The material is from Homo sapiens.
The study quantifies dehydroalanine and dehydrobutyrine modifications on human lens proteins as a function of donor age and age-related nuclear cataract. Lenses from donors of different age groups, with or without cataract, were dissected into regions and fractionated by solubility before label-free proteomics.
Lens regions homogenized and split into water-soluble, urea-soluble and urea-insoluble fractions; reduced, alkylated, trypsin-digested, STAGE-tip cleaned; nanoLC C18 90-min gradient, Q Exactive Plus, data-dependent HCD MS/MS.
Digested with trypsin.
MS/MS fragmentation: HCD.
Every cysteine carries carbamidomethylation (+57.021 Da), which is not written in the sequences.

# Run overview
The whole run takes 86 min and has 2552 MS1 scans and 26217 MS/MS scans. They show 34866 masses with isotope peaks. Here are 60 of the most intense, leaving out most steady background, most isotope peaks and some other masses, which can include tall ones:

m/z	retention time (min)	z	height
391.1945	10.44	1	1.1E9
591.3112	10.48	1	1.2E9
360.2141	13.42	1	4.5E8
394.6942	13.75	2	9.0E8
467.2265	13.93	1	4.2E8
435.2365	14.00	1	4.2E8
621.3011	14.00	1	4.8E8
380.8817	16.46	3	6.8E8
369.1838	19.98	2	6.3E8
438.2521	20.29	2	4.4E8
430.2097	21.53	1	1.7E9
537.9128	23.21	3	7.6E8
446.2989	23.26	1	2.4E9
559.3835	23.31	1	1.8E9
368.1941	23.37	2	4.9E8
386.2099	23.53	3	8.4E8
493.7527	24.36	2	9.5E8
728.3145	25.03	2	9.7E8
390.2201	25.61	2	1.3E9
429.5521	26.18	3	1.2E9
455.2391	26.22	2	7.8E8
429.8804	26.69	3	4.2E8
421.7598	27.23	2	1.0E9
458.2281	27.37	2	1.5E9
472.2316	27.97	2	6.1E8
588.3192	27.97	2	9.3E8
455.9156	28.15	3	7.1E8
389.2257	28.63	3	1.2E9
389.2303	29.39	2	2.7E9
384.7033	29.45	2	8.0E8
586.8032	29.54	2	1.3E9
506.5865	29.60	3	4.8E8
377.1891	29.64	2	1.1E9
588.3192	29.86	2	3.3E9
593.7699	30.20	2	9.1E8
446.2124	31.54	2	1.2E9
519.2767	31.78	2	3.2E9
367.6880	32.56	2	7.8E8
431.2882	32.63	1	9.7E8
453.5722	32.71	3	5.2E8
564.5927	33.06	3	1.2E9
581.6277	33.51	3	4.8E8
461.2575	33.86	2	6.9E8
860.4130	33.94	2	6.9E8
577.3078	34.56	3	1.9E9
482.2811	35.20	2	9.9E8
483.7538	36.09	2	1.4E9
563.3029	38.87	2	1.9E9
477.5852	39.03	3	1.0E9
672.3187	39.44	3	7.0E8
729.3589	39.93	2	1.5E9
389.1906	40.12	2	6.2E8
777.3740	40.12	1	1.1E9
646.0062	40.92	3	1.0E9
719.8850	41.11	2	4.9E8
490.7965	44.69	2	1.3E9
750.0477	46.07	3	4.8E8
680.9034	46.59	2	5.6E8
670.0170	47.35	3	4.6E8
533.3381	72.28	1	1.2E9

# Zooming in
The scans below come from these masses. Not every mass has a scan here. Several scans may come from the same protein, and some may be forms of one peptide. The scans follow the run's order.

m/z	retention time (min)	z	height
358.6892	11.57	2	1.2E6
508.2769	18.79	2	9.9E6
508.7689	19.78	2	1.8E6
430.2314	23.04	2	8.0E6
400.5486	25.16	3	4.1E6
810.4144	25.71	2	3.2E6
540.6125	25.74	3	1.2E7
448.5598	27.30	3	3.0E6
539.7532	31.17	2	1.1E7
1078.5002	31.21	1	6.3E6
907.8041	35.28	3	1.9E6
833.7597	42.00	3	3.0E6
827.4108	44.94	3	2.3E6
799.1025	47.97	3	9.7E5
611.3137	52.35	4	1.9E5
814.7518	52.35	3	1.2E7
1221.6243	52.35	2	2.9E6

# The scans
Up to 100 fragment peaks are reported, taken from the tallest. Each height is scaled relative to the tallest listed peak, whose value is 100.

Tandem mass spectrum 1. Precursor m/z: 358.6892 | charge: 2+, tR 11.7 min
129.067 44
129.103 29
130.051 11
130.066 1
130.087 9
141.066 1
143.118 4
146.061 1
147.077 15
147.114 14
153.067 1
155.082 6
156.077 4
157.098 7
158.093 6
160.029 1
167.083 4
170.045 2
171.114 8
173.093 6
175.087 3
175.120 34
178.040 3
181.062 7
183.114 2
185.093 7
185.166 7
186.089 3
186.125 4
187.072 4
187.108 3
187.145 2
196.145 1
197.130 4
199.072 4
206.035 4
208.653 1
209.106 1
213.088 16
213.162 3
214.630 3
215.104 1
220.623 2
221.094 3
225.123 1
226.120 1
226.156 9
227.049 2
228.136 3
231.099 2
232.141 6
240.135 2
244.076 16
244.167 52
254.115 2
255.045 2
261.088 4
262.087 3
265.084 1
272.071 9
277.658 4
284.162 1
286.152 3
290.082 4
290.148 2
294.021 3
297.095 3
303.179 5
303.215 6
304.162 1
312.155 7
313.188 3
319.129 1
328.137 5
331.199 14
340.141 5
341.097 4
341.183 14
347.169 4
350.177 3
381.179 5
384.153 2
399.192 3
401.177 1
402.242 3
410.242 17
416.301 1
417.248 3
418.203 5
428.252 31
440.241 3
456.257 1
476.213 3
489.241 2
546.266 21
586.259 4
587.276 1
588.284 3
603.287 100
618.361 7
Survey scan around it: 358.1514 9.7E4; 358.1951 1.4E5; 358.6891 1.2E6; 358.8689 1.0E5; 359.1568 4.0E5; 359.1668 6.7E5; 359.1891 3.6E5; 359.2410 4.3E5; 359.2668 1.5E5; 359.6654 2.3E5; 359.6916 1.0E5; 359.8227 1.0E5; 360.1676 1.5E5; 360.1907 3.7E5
Putative peptide: IGGAQN(deam)R (very likely, 95%)
Fragment assignments:
mz,ion
143.118,a2
158.093,y1-17
171.114,b2
175.120,y1
186.089,internal GGA
228.136,b3
290.148,y2
350.177,parent-17(2+)
401.177,y3-17
418.203,y3
489.241,y4
546.266,y5
586.259,y6-17
603.287,y6

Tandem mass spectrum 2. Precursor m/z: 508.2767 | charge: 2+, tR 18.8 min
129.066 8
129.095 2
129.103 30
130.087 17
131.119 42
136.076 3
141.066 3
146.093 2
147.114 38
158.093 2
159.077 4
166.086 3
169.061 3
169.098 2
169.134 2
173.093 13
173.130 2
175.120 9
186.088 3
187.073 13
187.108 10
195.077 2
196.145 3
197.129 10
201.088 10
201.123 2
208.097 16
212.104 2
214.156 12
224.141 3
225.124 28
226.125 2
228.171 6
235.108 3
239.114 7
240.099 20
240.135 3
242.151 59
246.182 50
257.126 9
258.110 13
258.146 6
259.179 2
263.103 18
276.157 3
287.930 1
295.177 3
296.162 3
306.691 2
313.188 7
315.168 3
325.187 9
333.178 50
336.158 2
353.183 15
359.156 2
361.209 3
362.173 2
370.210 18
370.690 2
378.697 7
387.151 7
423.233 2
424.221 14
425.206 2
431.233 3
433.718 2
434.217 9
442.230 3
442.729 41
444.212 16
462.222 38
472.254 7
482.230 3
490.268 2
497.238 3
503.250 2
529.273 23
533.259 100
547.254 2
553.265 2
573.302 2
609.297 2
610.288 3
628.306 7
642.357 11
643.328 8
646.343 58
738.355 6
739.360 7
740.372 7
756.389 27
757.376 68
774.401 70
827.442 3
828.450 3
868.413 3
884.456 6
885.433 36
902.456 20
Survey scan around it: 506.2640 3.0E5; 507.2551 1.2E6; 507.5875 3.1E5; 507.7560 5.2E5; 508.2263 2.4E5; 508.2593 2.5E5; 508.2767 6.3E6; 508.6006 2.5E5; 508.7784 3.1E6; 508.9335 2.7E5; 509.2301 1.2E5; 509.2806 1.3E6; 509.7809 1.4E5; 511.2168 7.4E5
Putative peptide: IQQIAEGEK (near certain, 99%)
Fragment assignments:
mz,ion
129.103,y1-18
130.087,y1-17
147.114,y1
159.077,internal EG-28
169.061,internal EG-18
173.093,internal AE-28
187.073,internal EG
201.088,internal AE
214.156,a2
224.141,b2-18
225.124,b2-17
226.125,b2-17 M+1
240.099,internal AEG-18
242.151,b2
257.126,internal QQ
258.110,internal AEG
258.146,y2-18
276.157,y2
313.188,internal QIA
315.168,y3-18
333.178,y3
353.183,b3-17
370.210,b3
378.697,y7-18(2+)
387.151,internal AEGE
442.230,internal QIAE
442.729,y8-18(2+)
444.212,y4-18
462.222,y4
533.259,y5
646.343,y6
756.389,y7-18
757.376,y7-17
774.401,y7
884.456,y8-18
885.433,y8-17
902.456,y8

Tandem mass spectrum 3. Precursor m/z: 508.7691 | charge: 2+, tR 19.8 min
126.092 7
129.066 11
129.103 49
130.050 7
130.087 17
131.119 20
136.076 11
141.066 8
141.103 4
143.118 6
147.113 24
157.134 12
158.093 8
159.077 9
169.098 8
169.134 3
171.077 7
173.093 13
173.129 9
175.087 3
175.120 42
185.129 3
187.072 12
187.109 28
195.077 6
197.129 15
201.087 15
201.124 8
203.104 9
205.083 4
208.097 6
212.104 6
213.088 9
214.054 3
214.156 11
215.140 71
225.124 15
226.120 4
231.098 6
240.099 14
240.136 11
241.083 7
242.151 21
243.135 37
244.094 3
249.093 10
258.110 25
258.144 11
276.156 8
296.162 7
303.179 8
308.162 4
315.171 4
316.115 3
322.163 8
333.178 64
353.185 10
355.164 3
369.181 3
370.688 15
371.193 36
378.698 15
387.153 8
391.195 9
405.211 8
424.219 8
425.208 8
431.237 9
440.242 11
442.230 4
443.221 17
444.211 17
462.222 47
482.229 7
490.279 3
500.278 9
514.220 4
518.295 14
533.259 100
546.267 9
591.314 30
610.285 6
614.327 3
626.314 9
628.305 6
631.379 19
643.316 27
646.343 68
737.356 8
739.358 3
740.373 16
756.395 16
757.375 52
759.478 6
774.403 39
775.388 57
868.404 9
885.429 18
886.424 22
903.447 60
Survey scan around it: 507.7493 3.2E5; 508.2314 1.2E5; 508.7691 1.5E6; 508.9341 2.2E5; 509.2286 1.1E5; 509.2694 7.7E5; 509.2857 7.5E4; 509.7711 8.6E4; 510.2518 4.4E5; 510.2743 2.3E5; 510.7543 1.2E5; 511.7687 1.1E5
Against scan 2, the neutral mass is about 0.98 Da heavier. The peaks in common include that scan's y1, y2, y3, y4, y5, y6 and y7. Moved by the same mass: that scan's b2 to 243.135, b3 to 371.193, y8 to 903.447.
Putative peptide: IQ(deam)QIAEGEK (likely, 70%) / IQQ(deam)IAEGEK (long shot, 30%)
Fragment assignments, assuming the first:
mz,ion
129.103,y1-18
130.087,y1-17
147.113,y1
157.134,internal IA-28
159.077,internal EG-28
173.093,internal AE-28
185.129,internal IA
187.072,internal EG
201.087,internal AE
214.156,internal QI-28
215.140,a2
225.124,b2-18
242.151,internal QI
243.135,b2
258.110,internal Q(deam)Q
258.144,y2-18
276.156,y2
315.171,y3-18
316.115,internal EGE
333.178,y3
353.185,b3-18
371.193,b3
378.698,y7-18(2+)
387.153,internal AEGE
442.230,internal Q(deam)QIA
443.221,y8-18(2+)
444.211,y4-18
462.222,y4
533.259,y5
646.343,y6
756.395,y7-18
757.375,y7-17
774.403,y7
885.429,y8-18
886.424,y8-17
903.447,y8

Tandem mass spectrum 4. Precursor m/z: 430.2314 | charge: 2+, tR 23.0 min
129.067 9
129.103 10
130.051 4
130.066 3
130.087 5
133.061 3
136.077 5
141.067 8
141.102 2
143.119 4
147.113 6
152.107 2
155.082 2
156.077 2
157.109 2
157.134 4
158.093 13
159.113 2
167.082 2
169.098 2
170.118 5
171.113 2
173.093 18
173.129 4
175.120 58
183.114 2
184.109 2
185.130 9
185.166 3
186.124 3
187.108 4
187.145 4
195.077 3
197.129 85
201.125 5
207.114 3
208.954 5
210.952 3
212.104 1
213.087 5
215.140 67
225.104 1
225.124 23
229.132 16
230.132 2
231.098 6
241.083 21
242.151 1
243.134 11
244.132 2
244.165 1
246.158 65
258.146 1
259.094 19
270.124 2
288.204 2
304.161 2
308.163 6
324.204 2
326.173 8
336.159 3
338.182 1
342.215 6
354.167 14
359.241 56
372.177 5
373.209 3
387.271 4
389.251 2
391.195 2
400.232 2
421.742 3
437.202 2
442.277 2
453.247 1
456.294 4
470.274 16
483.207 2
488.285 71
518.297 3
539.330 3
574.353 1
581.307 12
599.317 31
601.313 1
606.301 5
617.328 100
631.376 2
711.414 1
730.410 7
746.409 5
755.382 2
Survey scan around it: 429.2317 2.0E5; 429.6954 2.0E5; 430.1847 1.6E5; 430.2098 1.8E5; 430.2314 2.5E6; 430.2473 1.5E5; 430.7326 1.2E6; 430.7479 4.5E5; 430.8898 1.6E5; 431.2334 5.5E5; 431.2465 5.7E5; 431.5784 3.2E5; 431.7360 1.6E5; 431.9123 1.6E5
Putative peptide: ELEEIAR (toss-up, 50%) / ELEEALR (toss-up, 45%)
Fragment assignments, assuming the first:
mz,ion
157.109,y1-18
157.134,internal IA-28
158.093,y1-17
175.120,y1
185.130,internal IA
215.140,a2
225.124,b2-18
229.132,y2-17
231.098,internal EE-28
241.083,internal EE-18
243.134,b2
246.158,y2
259.094,internal EE
342.215,y3-17
354.167,b3-18
359.241,y3
372.177,b3
470.274,y4-18
483.207,b4-18
488.285,y4
599.317,y5-18
617.328,y5
730.410,y6

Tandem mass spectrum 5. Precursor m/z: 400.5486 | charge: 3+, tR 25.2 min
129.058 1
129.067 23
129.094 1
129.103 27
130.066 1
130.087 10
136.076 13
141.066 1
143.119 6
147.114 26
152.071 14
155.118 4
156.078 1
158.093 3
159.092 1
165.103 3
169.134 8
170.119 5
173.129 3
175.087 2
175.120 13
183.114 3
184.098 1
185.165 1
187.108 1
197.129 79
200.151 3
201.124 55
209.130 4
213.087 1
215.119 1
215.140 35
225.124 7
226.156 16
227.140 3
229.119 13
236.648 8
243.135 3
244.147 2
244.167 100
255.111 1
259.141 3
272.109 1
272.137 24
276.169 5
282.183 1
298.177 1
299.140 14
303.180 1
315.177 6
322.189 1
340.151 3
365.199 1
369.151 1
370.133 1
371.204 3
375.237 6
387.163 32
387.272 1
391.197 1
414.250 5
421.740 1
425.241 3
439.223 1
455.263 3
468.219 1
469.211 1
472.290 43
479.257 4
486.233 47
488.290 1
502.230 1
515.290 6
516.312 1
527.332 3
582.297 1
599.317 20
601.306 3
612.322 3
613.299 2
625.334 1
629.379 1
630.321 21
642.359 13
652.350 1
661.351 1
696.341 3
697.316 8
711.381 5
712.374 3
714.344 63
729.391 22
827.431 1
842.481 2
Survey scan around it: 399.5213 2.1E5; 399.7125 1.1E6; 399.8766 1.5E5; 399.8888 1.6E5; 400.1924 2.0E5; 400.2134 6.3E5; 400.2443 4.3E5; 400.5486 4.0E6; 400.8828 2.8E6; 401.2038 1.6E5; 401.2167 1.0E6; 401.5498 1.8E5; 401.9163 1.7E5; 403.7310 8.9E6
Putative peptide: EIDLVN(deam)RDPK (near certain, 99%)
Fragment assignments:
mz,ion
129.103,y1-18
130.087,y1-17
147.114,y1
215.140,a2
225.124,b2-18
226.156,y2-18
227.140,y2-17
243.135,b2
244.167,y2
340.151,b3-18
365.199,y6(2+)
371.204,internal VN(deam)R
387.163,internal N(deam)RD
421.740,y7(2+)
479.257,y8(2+)
486.233,internal VN(deam)RD
515.290,y4
612.322,y5-18
613.299,y5-17
630.321,y5
711.381,y6-18
712.374,y6-17
729.391,y6
842.481,y7

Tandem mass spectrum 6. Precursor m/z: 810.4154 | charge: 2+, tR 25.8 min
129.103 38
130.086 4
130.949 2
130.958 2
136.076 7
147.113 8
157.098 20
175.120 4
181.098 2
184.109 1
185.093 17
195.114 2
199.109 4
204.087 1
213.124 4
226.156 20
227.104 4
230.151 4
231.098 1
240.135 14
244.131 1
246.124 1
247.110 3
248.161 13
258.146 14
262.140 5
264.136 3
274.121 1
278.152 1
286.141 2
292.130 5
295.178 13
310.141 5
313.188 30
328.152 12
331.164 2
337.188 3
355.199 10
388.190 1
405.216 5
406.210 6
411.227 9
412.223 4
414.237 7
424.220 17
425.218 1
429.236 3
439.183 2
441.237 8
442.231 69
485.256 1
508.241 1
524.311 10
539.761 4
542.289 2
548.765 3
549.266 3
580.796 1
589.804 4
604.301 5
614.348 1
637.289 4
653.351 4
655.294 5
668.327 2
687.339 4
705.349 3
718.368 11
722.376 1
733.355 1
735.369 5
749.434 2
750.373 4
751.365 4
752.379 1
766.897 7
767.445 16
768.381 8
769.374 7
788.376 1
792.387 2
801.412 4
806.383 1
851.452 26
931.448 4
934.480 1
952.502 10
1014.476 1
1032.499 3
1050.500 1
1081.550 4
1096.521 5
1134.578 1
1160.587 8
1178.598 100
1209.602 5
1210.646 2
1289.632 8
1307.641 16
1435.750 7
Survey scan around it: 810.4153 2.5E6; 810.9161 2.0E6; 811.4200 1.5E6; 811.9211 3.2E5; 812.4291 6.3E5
Putative peptide: SPKEPETPTELYTK (near certain, 99%)
Fragment assignments:
mz,ion
129.103,y1-18
130.086,y1-17
136.076,Y immonium
147.113,y1
157.098,a2
181.098,internal TP-18
185.093,b2
199.109,internal TP
226.156,internal PK
227.104,internal EP
230.151,y2-18
231.098,internal ET
240.135,internal KE-18
248.161,y2
258.146,internal KE
295.178,b3-18
310.141,internal PET-18
313.188,b3
328.152,internal PET
337.188,internal PKE-18
355.199,internal PKE
411.227,y3
414.237,a4
424.220,b4-18
441.237,internal PTEL
442.231,b4
524.311,y4
539.761,b10-18(2+)
548.765,b10(2+)
549.266,b10(2+) M+1
580.796,y10-18(2+)
589.804,y10(2+)
604.301,internal PTELY
653.351,y5
655.294,internal PETPTE
668.327,b6
705.349,internal PTELYT
718.368,y12(2+)
751.365,b7-18
766.897,y13(2+)
769.374,b7
801.412,parent-18(2+)
851.452,y7
934.480,y8-18
952.502,y8
1081.550,y9
1096.521,b10
1160.587,y10-18
1178.598,y10
1209.602,b11
1289.632,y11-18
1307.641,y11
1435.750,y12

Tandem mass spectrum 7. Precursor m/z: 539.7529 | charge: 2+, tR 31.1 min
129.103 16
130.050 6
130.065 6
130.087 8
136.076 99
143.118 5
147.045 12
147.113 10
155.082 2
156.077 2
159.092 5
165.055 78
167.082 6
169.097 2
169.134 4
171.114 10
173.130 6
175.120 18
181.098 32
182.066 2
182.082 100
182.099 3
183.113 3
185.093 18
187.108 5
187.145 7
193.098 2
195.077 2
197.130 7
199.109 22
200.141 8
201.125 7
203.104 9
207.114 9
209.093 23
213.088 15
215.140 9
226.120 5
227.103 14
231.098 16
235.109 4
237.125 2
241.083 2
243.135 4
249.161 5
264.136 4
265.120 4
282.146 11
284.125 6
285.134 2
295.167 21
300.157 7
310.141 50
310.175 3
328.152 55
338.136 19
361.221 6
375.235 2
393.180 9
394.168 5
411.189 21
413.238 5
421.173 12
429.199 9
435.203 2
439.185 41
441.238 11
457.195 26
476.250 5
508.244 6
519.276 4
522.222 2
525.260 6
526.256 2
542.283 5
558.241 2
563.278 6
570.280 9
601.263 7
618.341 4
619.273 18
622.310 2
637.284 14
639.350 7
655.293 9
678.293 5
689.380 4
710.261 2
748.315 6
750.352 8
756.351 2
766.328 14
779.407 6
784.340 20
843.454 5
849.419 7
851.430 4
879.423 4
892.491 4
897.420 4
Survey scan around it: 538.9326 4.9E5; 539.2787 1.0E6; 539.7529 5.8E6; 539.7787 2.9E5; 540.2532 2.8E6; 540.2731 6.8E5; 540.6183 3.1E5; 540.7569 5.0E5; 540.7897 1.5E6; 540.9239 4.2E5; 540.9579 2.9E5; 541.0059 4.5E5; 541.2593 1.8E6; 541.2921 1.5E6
Putative peptide: EPETPTELY (near certain, 99%)
Fragment assignments:
mz,ion
136.076,Y immonium
182.082,y1
199.109,a2
203.104,internal ET-28
209.093,b2-18
213.088,internal ET-18
215.140,internal EL-28
227.103,b2
231.098,internal ET
243.135,internal EL
282.146,internal TPT-18
295.167,y2
300.157,internal TPT
328.152,a3
338.136,b3-18
429.199,a4
439.185,b4-18
441.238,internal PTEL
457.195,b4
525.260,y4
526.256,internal PETPT
622.310,y5
637.284,b6-18
655.293,b6
766.328,b7-18
784.340,b7
897.420,b8

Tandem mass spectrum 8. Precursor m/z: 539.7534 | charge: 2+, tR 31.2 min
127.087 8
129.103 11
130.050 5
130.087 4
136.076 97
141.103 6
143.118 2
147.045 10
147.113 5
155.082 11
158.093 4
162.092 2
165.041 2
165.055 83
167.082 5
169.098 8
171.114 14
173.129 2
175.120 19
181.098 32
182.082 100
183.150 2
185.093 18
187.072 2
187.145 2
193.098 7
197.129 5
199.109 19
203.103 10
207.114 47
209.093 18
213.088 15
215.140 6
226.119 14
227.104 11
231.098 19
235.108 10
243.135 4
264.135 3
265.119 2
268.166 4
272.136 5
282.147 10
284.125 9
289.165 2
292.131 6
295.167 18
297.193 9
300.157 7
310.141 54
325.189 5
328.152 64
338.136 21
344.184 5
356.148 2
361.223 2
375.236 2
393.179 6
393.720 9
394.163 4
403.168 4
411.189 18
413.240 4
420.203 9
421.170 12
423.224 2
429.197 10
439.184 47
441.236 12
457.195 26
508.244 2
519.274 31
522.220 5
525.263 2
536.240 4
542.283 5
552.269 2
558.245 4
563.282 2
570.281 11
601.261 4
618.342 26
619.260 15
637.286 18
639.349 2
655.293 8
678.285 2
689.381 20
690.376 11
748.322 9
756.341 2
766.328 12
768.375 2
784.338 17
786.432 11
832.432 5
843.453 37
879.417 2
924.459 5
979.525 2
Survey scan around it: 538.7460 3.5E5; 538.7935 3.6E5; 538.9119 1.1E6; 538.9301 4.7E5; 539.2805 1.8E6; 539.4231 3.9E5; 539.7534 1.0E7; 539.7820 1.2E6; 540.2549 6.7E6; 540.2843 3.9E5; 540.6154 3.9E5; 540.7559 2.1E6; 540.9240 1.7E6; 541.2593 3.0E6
Same precursor as scan 7 and at about the same time. Shared peaks include that scan's b2, b4, b6, b7, y1, y2 and y4.
Putative peptide: EPETPTELY (near certain, 99%)
Fragment assignments:
mz,ion
136.076,Y immonium
182.082,y1
199.109,a2
209.093,b2-18
227.104,b2
282.147,internal TPT-18
295.167,y2
300.157,internal TPT
328.152,a3
338.136,b3-18
344.184,internal TEL
356.148,b3
429.197,a4
439.184,b4-18
441.236,internal PTEL
457.195,b4
525.263,y4
536.240,b5-18
637.286,b6-18
655.293,b6
756.341,a7
766.328,b7-18
784.338,b7
879.417,b8-18

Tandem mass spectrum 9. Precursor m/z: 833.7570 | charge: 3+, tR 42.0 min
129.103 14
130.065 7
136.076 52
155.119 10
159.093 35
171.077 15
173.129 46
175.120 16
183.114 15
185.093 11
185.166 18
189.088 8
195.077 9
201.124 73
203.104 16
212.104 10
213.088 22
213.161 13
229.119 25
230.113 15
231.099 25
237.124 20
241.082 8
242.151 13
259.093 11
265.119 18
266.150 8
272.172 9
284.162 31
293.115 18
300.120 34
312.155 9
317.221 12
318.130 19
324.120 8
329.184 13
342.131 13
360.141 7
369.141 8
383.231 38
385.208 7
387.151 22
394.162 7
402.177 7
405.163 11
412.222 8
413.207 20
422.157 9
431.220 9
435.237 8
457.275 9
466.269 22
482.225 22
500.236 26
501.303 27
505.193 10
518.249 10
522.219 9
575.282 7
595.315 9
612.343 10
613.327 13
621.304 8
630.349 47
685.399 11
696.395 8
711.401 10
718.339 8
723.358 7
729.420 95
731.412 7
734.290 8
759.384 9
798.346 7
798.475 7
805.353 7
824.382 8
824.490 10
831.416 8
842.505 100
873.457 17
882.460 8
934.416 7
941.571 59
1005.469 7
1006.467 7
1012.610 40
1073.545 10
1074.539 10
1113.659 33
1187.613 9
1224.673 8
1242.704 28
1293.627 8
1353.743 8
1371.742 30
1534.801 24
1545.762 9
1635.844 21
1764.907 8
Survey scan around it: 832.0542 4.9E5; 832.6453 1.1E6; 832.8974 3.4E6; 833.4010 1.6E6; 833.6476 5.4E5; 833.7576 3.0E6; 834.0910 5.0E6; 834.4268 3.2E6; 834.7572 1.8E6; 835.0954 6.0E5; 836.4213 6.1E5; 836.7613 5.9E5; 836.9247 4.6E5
Putative peptide: no confident match

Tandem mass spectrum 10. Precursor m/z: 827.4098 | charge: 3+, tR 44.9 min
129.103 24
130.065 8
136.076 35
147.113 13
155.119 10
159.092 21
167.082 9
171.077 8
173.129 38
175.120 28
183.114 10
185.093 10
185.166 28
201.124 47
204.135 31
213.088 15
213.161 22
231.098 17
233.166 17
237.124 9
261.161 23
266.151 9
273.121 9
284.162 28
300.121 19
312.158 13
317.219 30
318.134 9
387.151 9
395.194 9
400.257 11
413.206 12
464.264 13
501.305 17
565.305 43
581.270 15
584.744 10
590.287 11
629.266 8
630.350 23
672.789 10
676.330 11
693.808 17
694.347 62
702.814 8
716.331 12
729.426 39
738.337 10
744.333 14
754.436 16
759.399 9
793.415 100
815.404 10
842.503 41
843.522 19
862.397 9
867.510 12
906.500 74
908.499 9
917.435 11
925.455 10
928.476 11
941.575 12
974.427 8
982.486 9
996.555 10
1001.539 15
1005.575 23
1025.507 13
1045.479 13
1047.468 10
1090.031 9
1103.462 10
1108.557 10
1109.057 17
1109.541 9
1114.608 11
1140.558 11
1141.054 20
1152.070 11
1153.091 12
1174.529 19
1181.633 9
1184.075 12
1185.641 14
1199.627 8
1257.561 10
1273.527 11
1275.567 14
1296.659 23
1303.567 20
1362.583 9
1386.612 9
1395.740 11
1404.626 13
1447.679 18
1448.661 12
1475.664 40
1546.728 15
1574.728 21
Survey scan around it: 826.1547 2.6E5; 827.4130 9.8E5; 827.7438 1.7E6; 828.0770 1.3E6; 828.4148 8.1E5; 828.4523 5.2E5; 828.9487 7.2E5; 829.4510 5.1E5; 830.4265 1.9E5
Putative peptide: ISTESIQTYEETAVIVETM(ox)IGK + a sodium ion in place of a proton (+21.982 Da) (site open) (very likely, 90%)
Fragment assignments:
mz,ion
129.103,y1-18
136.076,Y immonium
147.113,y1
173.129,a2
183.114,b2-18
185.166,internal VI-28
201.124,b2
204.135,y2
213.088,internal TE-18
213.161,internal VI
231.098,internal TE
284.162,b3-18
300.121,internal STE-18
317.219,y3
318.134,internal STE
400.257,y4-64
413.206,b4-18
501.305,y5-64
565.305,y5
630.350,y6-64
676.330,y6-18
694.347,y6
759.399,b7
793.415,y7
842.503,y8-64
906.500,y8
925.455,y16(2+)
941.575,y9-64
1005.575,y9
1025.507,y18(2+)
1090.031,y19(2+)
1108.557,y20-64(2+)
1109.057,y20-64(2+) M+1
1140.558,y20(2+)
1141.054,y20(2+) M+1
1152.070,y21-64(2+)
1174.529,b10
1184.075,y21(2+)
1303.567,b11
1386.612,b12-18
1404.626,b12
1475.664,b13
1546.728,a14
1574.728,b14

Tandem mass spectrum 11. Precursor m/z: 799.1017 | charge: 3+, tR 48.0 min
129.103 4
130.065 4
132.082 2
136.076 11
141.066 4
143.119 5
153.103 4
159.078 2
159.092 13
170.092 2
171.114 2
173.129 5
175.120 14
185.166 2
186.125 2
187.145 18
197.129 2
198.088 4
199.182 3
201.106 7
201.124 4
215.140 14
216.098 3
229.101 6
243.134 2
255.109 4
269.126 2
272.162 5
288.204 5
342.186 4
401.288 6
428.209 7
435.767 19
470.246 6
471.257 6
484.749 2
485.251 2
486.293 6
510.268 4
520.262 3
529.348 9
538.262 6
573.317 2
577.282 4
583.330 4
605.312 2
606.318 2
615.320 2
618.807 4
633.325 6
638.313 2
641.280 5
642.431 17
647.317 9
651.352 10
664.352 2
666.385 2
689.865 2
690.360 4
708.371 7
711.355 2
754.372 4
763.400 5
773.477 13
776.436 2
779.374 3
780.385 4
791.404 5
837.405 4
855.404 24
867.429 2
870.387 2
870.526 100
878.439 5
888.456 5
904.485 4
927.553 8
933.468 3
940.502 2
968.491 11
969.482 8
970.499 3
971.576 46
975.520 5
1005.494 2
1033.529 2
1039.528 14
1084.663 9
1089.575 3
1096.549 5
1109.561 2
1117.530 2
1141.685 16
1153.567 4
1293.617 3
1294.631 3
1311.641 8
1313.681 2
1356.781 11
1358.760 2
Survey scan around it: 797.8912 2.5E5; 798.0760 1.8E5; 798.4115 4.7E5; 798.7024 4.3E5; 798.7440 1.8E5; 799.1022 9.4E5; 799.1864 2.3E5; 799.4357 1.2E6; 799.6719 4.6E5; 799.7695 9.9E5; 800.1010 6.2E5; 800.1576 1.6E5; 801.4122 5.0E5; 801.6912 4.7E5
Putative peptide: TLADHLGM(ox)IAGGTGITPMLQLIR (near certain, 99%)
Fragment assignments:
mz,ion
141.066,internal GT-18
143.119,internal LG-28
159.078,internal GT
171.114,internal LG
175.120,y1
187.145,a2
197.129,b2-18
198.088,internal GGT-18
201.106,internal PM-28
215.140,b2
216.098,internal GGT
229.101,internal PM
272.162,internal TGI
288.204,y2
342.186,internal PML
401.288,y3
428.209,b8(2+)
435.767,y7(2+)
470.246,internal PMLQ
484.749,b9(2+)
485.251,b9(2+) M+1
486.293,y8(2+)
510.268,a5
520.262,b10(2+)
529.348,y4
538.262,b5
583.330,internal PMLQL
618.807,b13-18(2+)
642.431,y5
647.317,b14-18(2+)
651.352,b6
690.360,b7-18
708.371,b7
763.400,b16(2+)
773.477,y6
791.404,b8-64
837.405,b8-18
855.404,b8
870.526,y7
940.502,a9
968.491,b9
971.576,y8
1039.528,b10
1084.663,y9
1089.575,b12-64
1096.549,b11
1141.685,y10
1153.567,b12
1293.617,b14-18
1294.631,b14-18 M+1
1311.641,b14
1356.781,y13

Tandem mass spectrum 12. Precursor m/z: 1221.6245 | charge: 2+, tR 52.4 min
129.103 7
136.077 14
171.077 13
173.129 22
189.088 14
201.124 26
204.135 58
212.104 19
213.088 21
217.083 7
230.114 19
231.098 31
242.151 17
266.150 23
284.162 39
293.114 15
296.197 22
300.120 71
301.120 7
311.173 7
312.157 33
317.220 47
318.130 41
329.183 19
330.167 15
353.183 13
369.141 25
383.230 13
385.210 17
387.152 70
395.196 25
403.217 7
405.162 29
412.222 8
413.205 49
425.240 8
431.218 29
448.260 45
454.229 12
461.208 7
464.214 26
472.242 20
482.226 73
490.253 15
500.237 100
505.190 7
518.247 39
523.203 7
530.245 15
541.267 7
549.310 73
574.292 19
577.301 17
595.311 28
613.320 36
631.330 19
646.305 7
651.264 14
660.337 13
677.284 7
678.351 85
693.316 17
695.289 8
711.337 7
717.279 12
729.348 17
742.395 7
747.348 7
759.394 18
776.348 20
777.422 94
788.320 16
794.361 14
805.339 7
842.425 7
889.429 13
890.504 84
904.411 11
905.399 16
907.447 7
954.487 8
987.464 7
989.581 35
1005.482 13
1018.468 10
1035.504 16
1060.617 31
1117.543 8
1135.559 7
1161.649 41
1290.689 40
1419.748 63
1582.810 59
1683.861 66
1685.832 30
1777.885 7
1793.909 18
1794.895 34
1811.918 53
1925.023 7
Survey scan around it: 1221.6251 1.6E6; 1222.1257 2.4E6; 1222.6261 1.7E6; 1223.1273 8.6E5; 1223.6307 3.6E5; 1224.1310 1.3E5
Against scan 10, the neutral mass is about 37.97 Da lighter. The peaks in common include scan 10's b2, b7, y2 and y3.
Putative peptide: ISTESIQTYEETAVIVETMIGK (near certain, 99%)
Fragment assignments:
mz,ion
129.103,y1-18
136.077,Y immonium
171.077,internal ST-18
173.129,a2
189.088,internal ST
201.124,b2
204.135,y2
212.104,internal QT-18
213.088,internal TE-18
217.083,internal ES
230.114,internal QT
231.098,internal TE
242.151,internal IQ
284.162,b3-18
293.114,internal YE
300.120,internal STE-18
311.173,internal SIQ-18
312.157,internal ESI-18
317.220,y3
318.130,internal STE
329.183,internal SIQ
330.167,internal ESI
403.217,a4
405.162,internal STES
413.205,b4-18
431.218,b4
448.260,y4
461.208,internal VETM
490.253,a5
500.237,b5-18
518.247,b5
523.203,internal TYEE
549.310,y5
613.320,b6-18
631.330,b6
660.337,y6-18
678.351,y6
759.394,b7
777.422,y7
842.425,y15(2+)
890.504,y8
954.487,y17-17(2+)
989.581,y9
1005.482,b9-18
1060.617,y10
1161.649,y11
1290.689,y12
1419.748,y13
1582.810,y14
1683.861,y15
1793.909,y16-18
1794.895,y16-17
1811.918,y16
1925.023,y17

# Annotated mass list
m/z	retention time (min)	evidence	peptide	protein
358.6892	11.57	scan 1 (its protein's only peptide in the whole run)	IGGAQN(deam)R	MIF (rests on one peptide)
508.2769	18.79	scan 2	IQQIAEGEK	FLOT2
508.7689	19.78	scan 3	IQ(deam)QIAEGEK (site uncertain)	FLOT2
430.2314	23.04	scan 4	ELEEIAR (uncertain)	CYB5R2 (or a close relative), if the peptide is right
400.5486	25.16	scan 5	EIDLVN(deam)RDPK	CAV1 (or a close relative)
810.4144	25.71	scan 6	SPKEPETPTELYTK	BFSP1
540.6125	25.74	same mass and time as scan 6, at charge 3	SPKEPETPTELYTK	BFSP1
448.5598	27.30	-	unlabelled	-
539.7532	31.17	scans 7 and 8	EPETPTELY	BFSP1
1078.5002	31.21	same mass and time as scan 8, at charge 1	EPETPTELY	BFSP1
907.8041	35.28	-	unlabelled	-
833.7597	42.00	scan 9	unlabelled	-
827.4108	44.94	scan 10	ISTESIQTYEETAVIVETM(ox)IGK with a sodium ion in place of a proton (+21.982 Da) (unlocalised)	BFSP1
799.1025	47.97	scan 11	TLADHLGM(ox)IAGGTGITPMLQLIR	CYB5R2
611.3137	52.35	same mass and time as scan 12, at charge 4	ISTESIQTYEETAVIVETMIGK	BFSP1
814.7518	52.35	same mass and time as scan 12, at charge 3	ISTESIQTYEETAVIVETMIGK	BFSP1
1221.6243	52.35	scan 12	ISTESIQTYEETAVIVETMIGK	BFSP1

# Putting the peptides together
- Scans 6, 7, 8, 10 and 12: 3 peptides of Filensin (BFSP1, Q12934). These scans cover residues 454-467 and 631-652 of its 665 residues.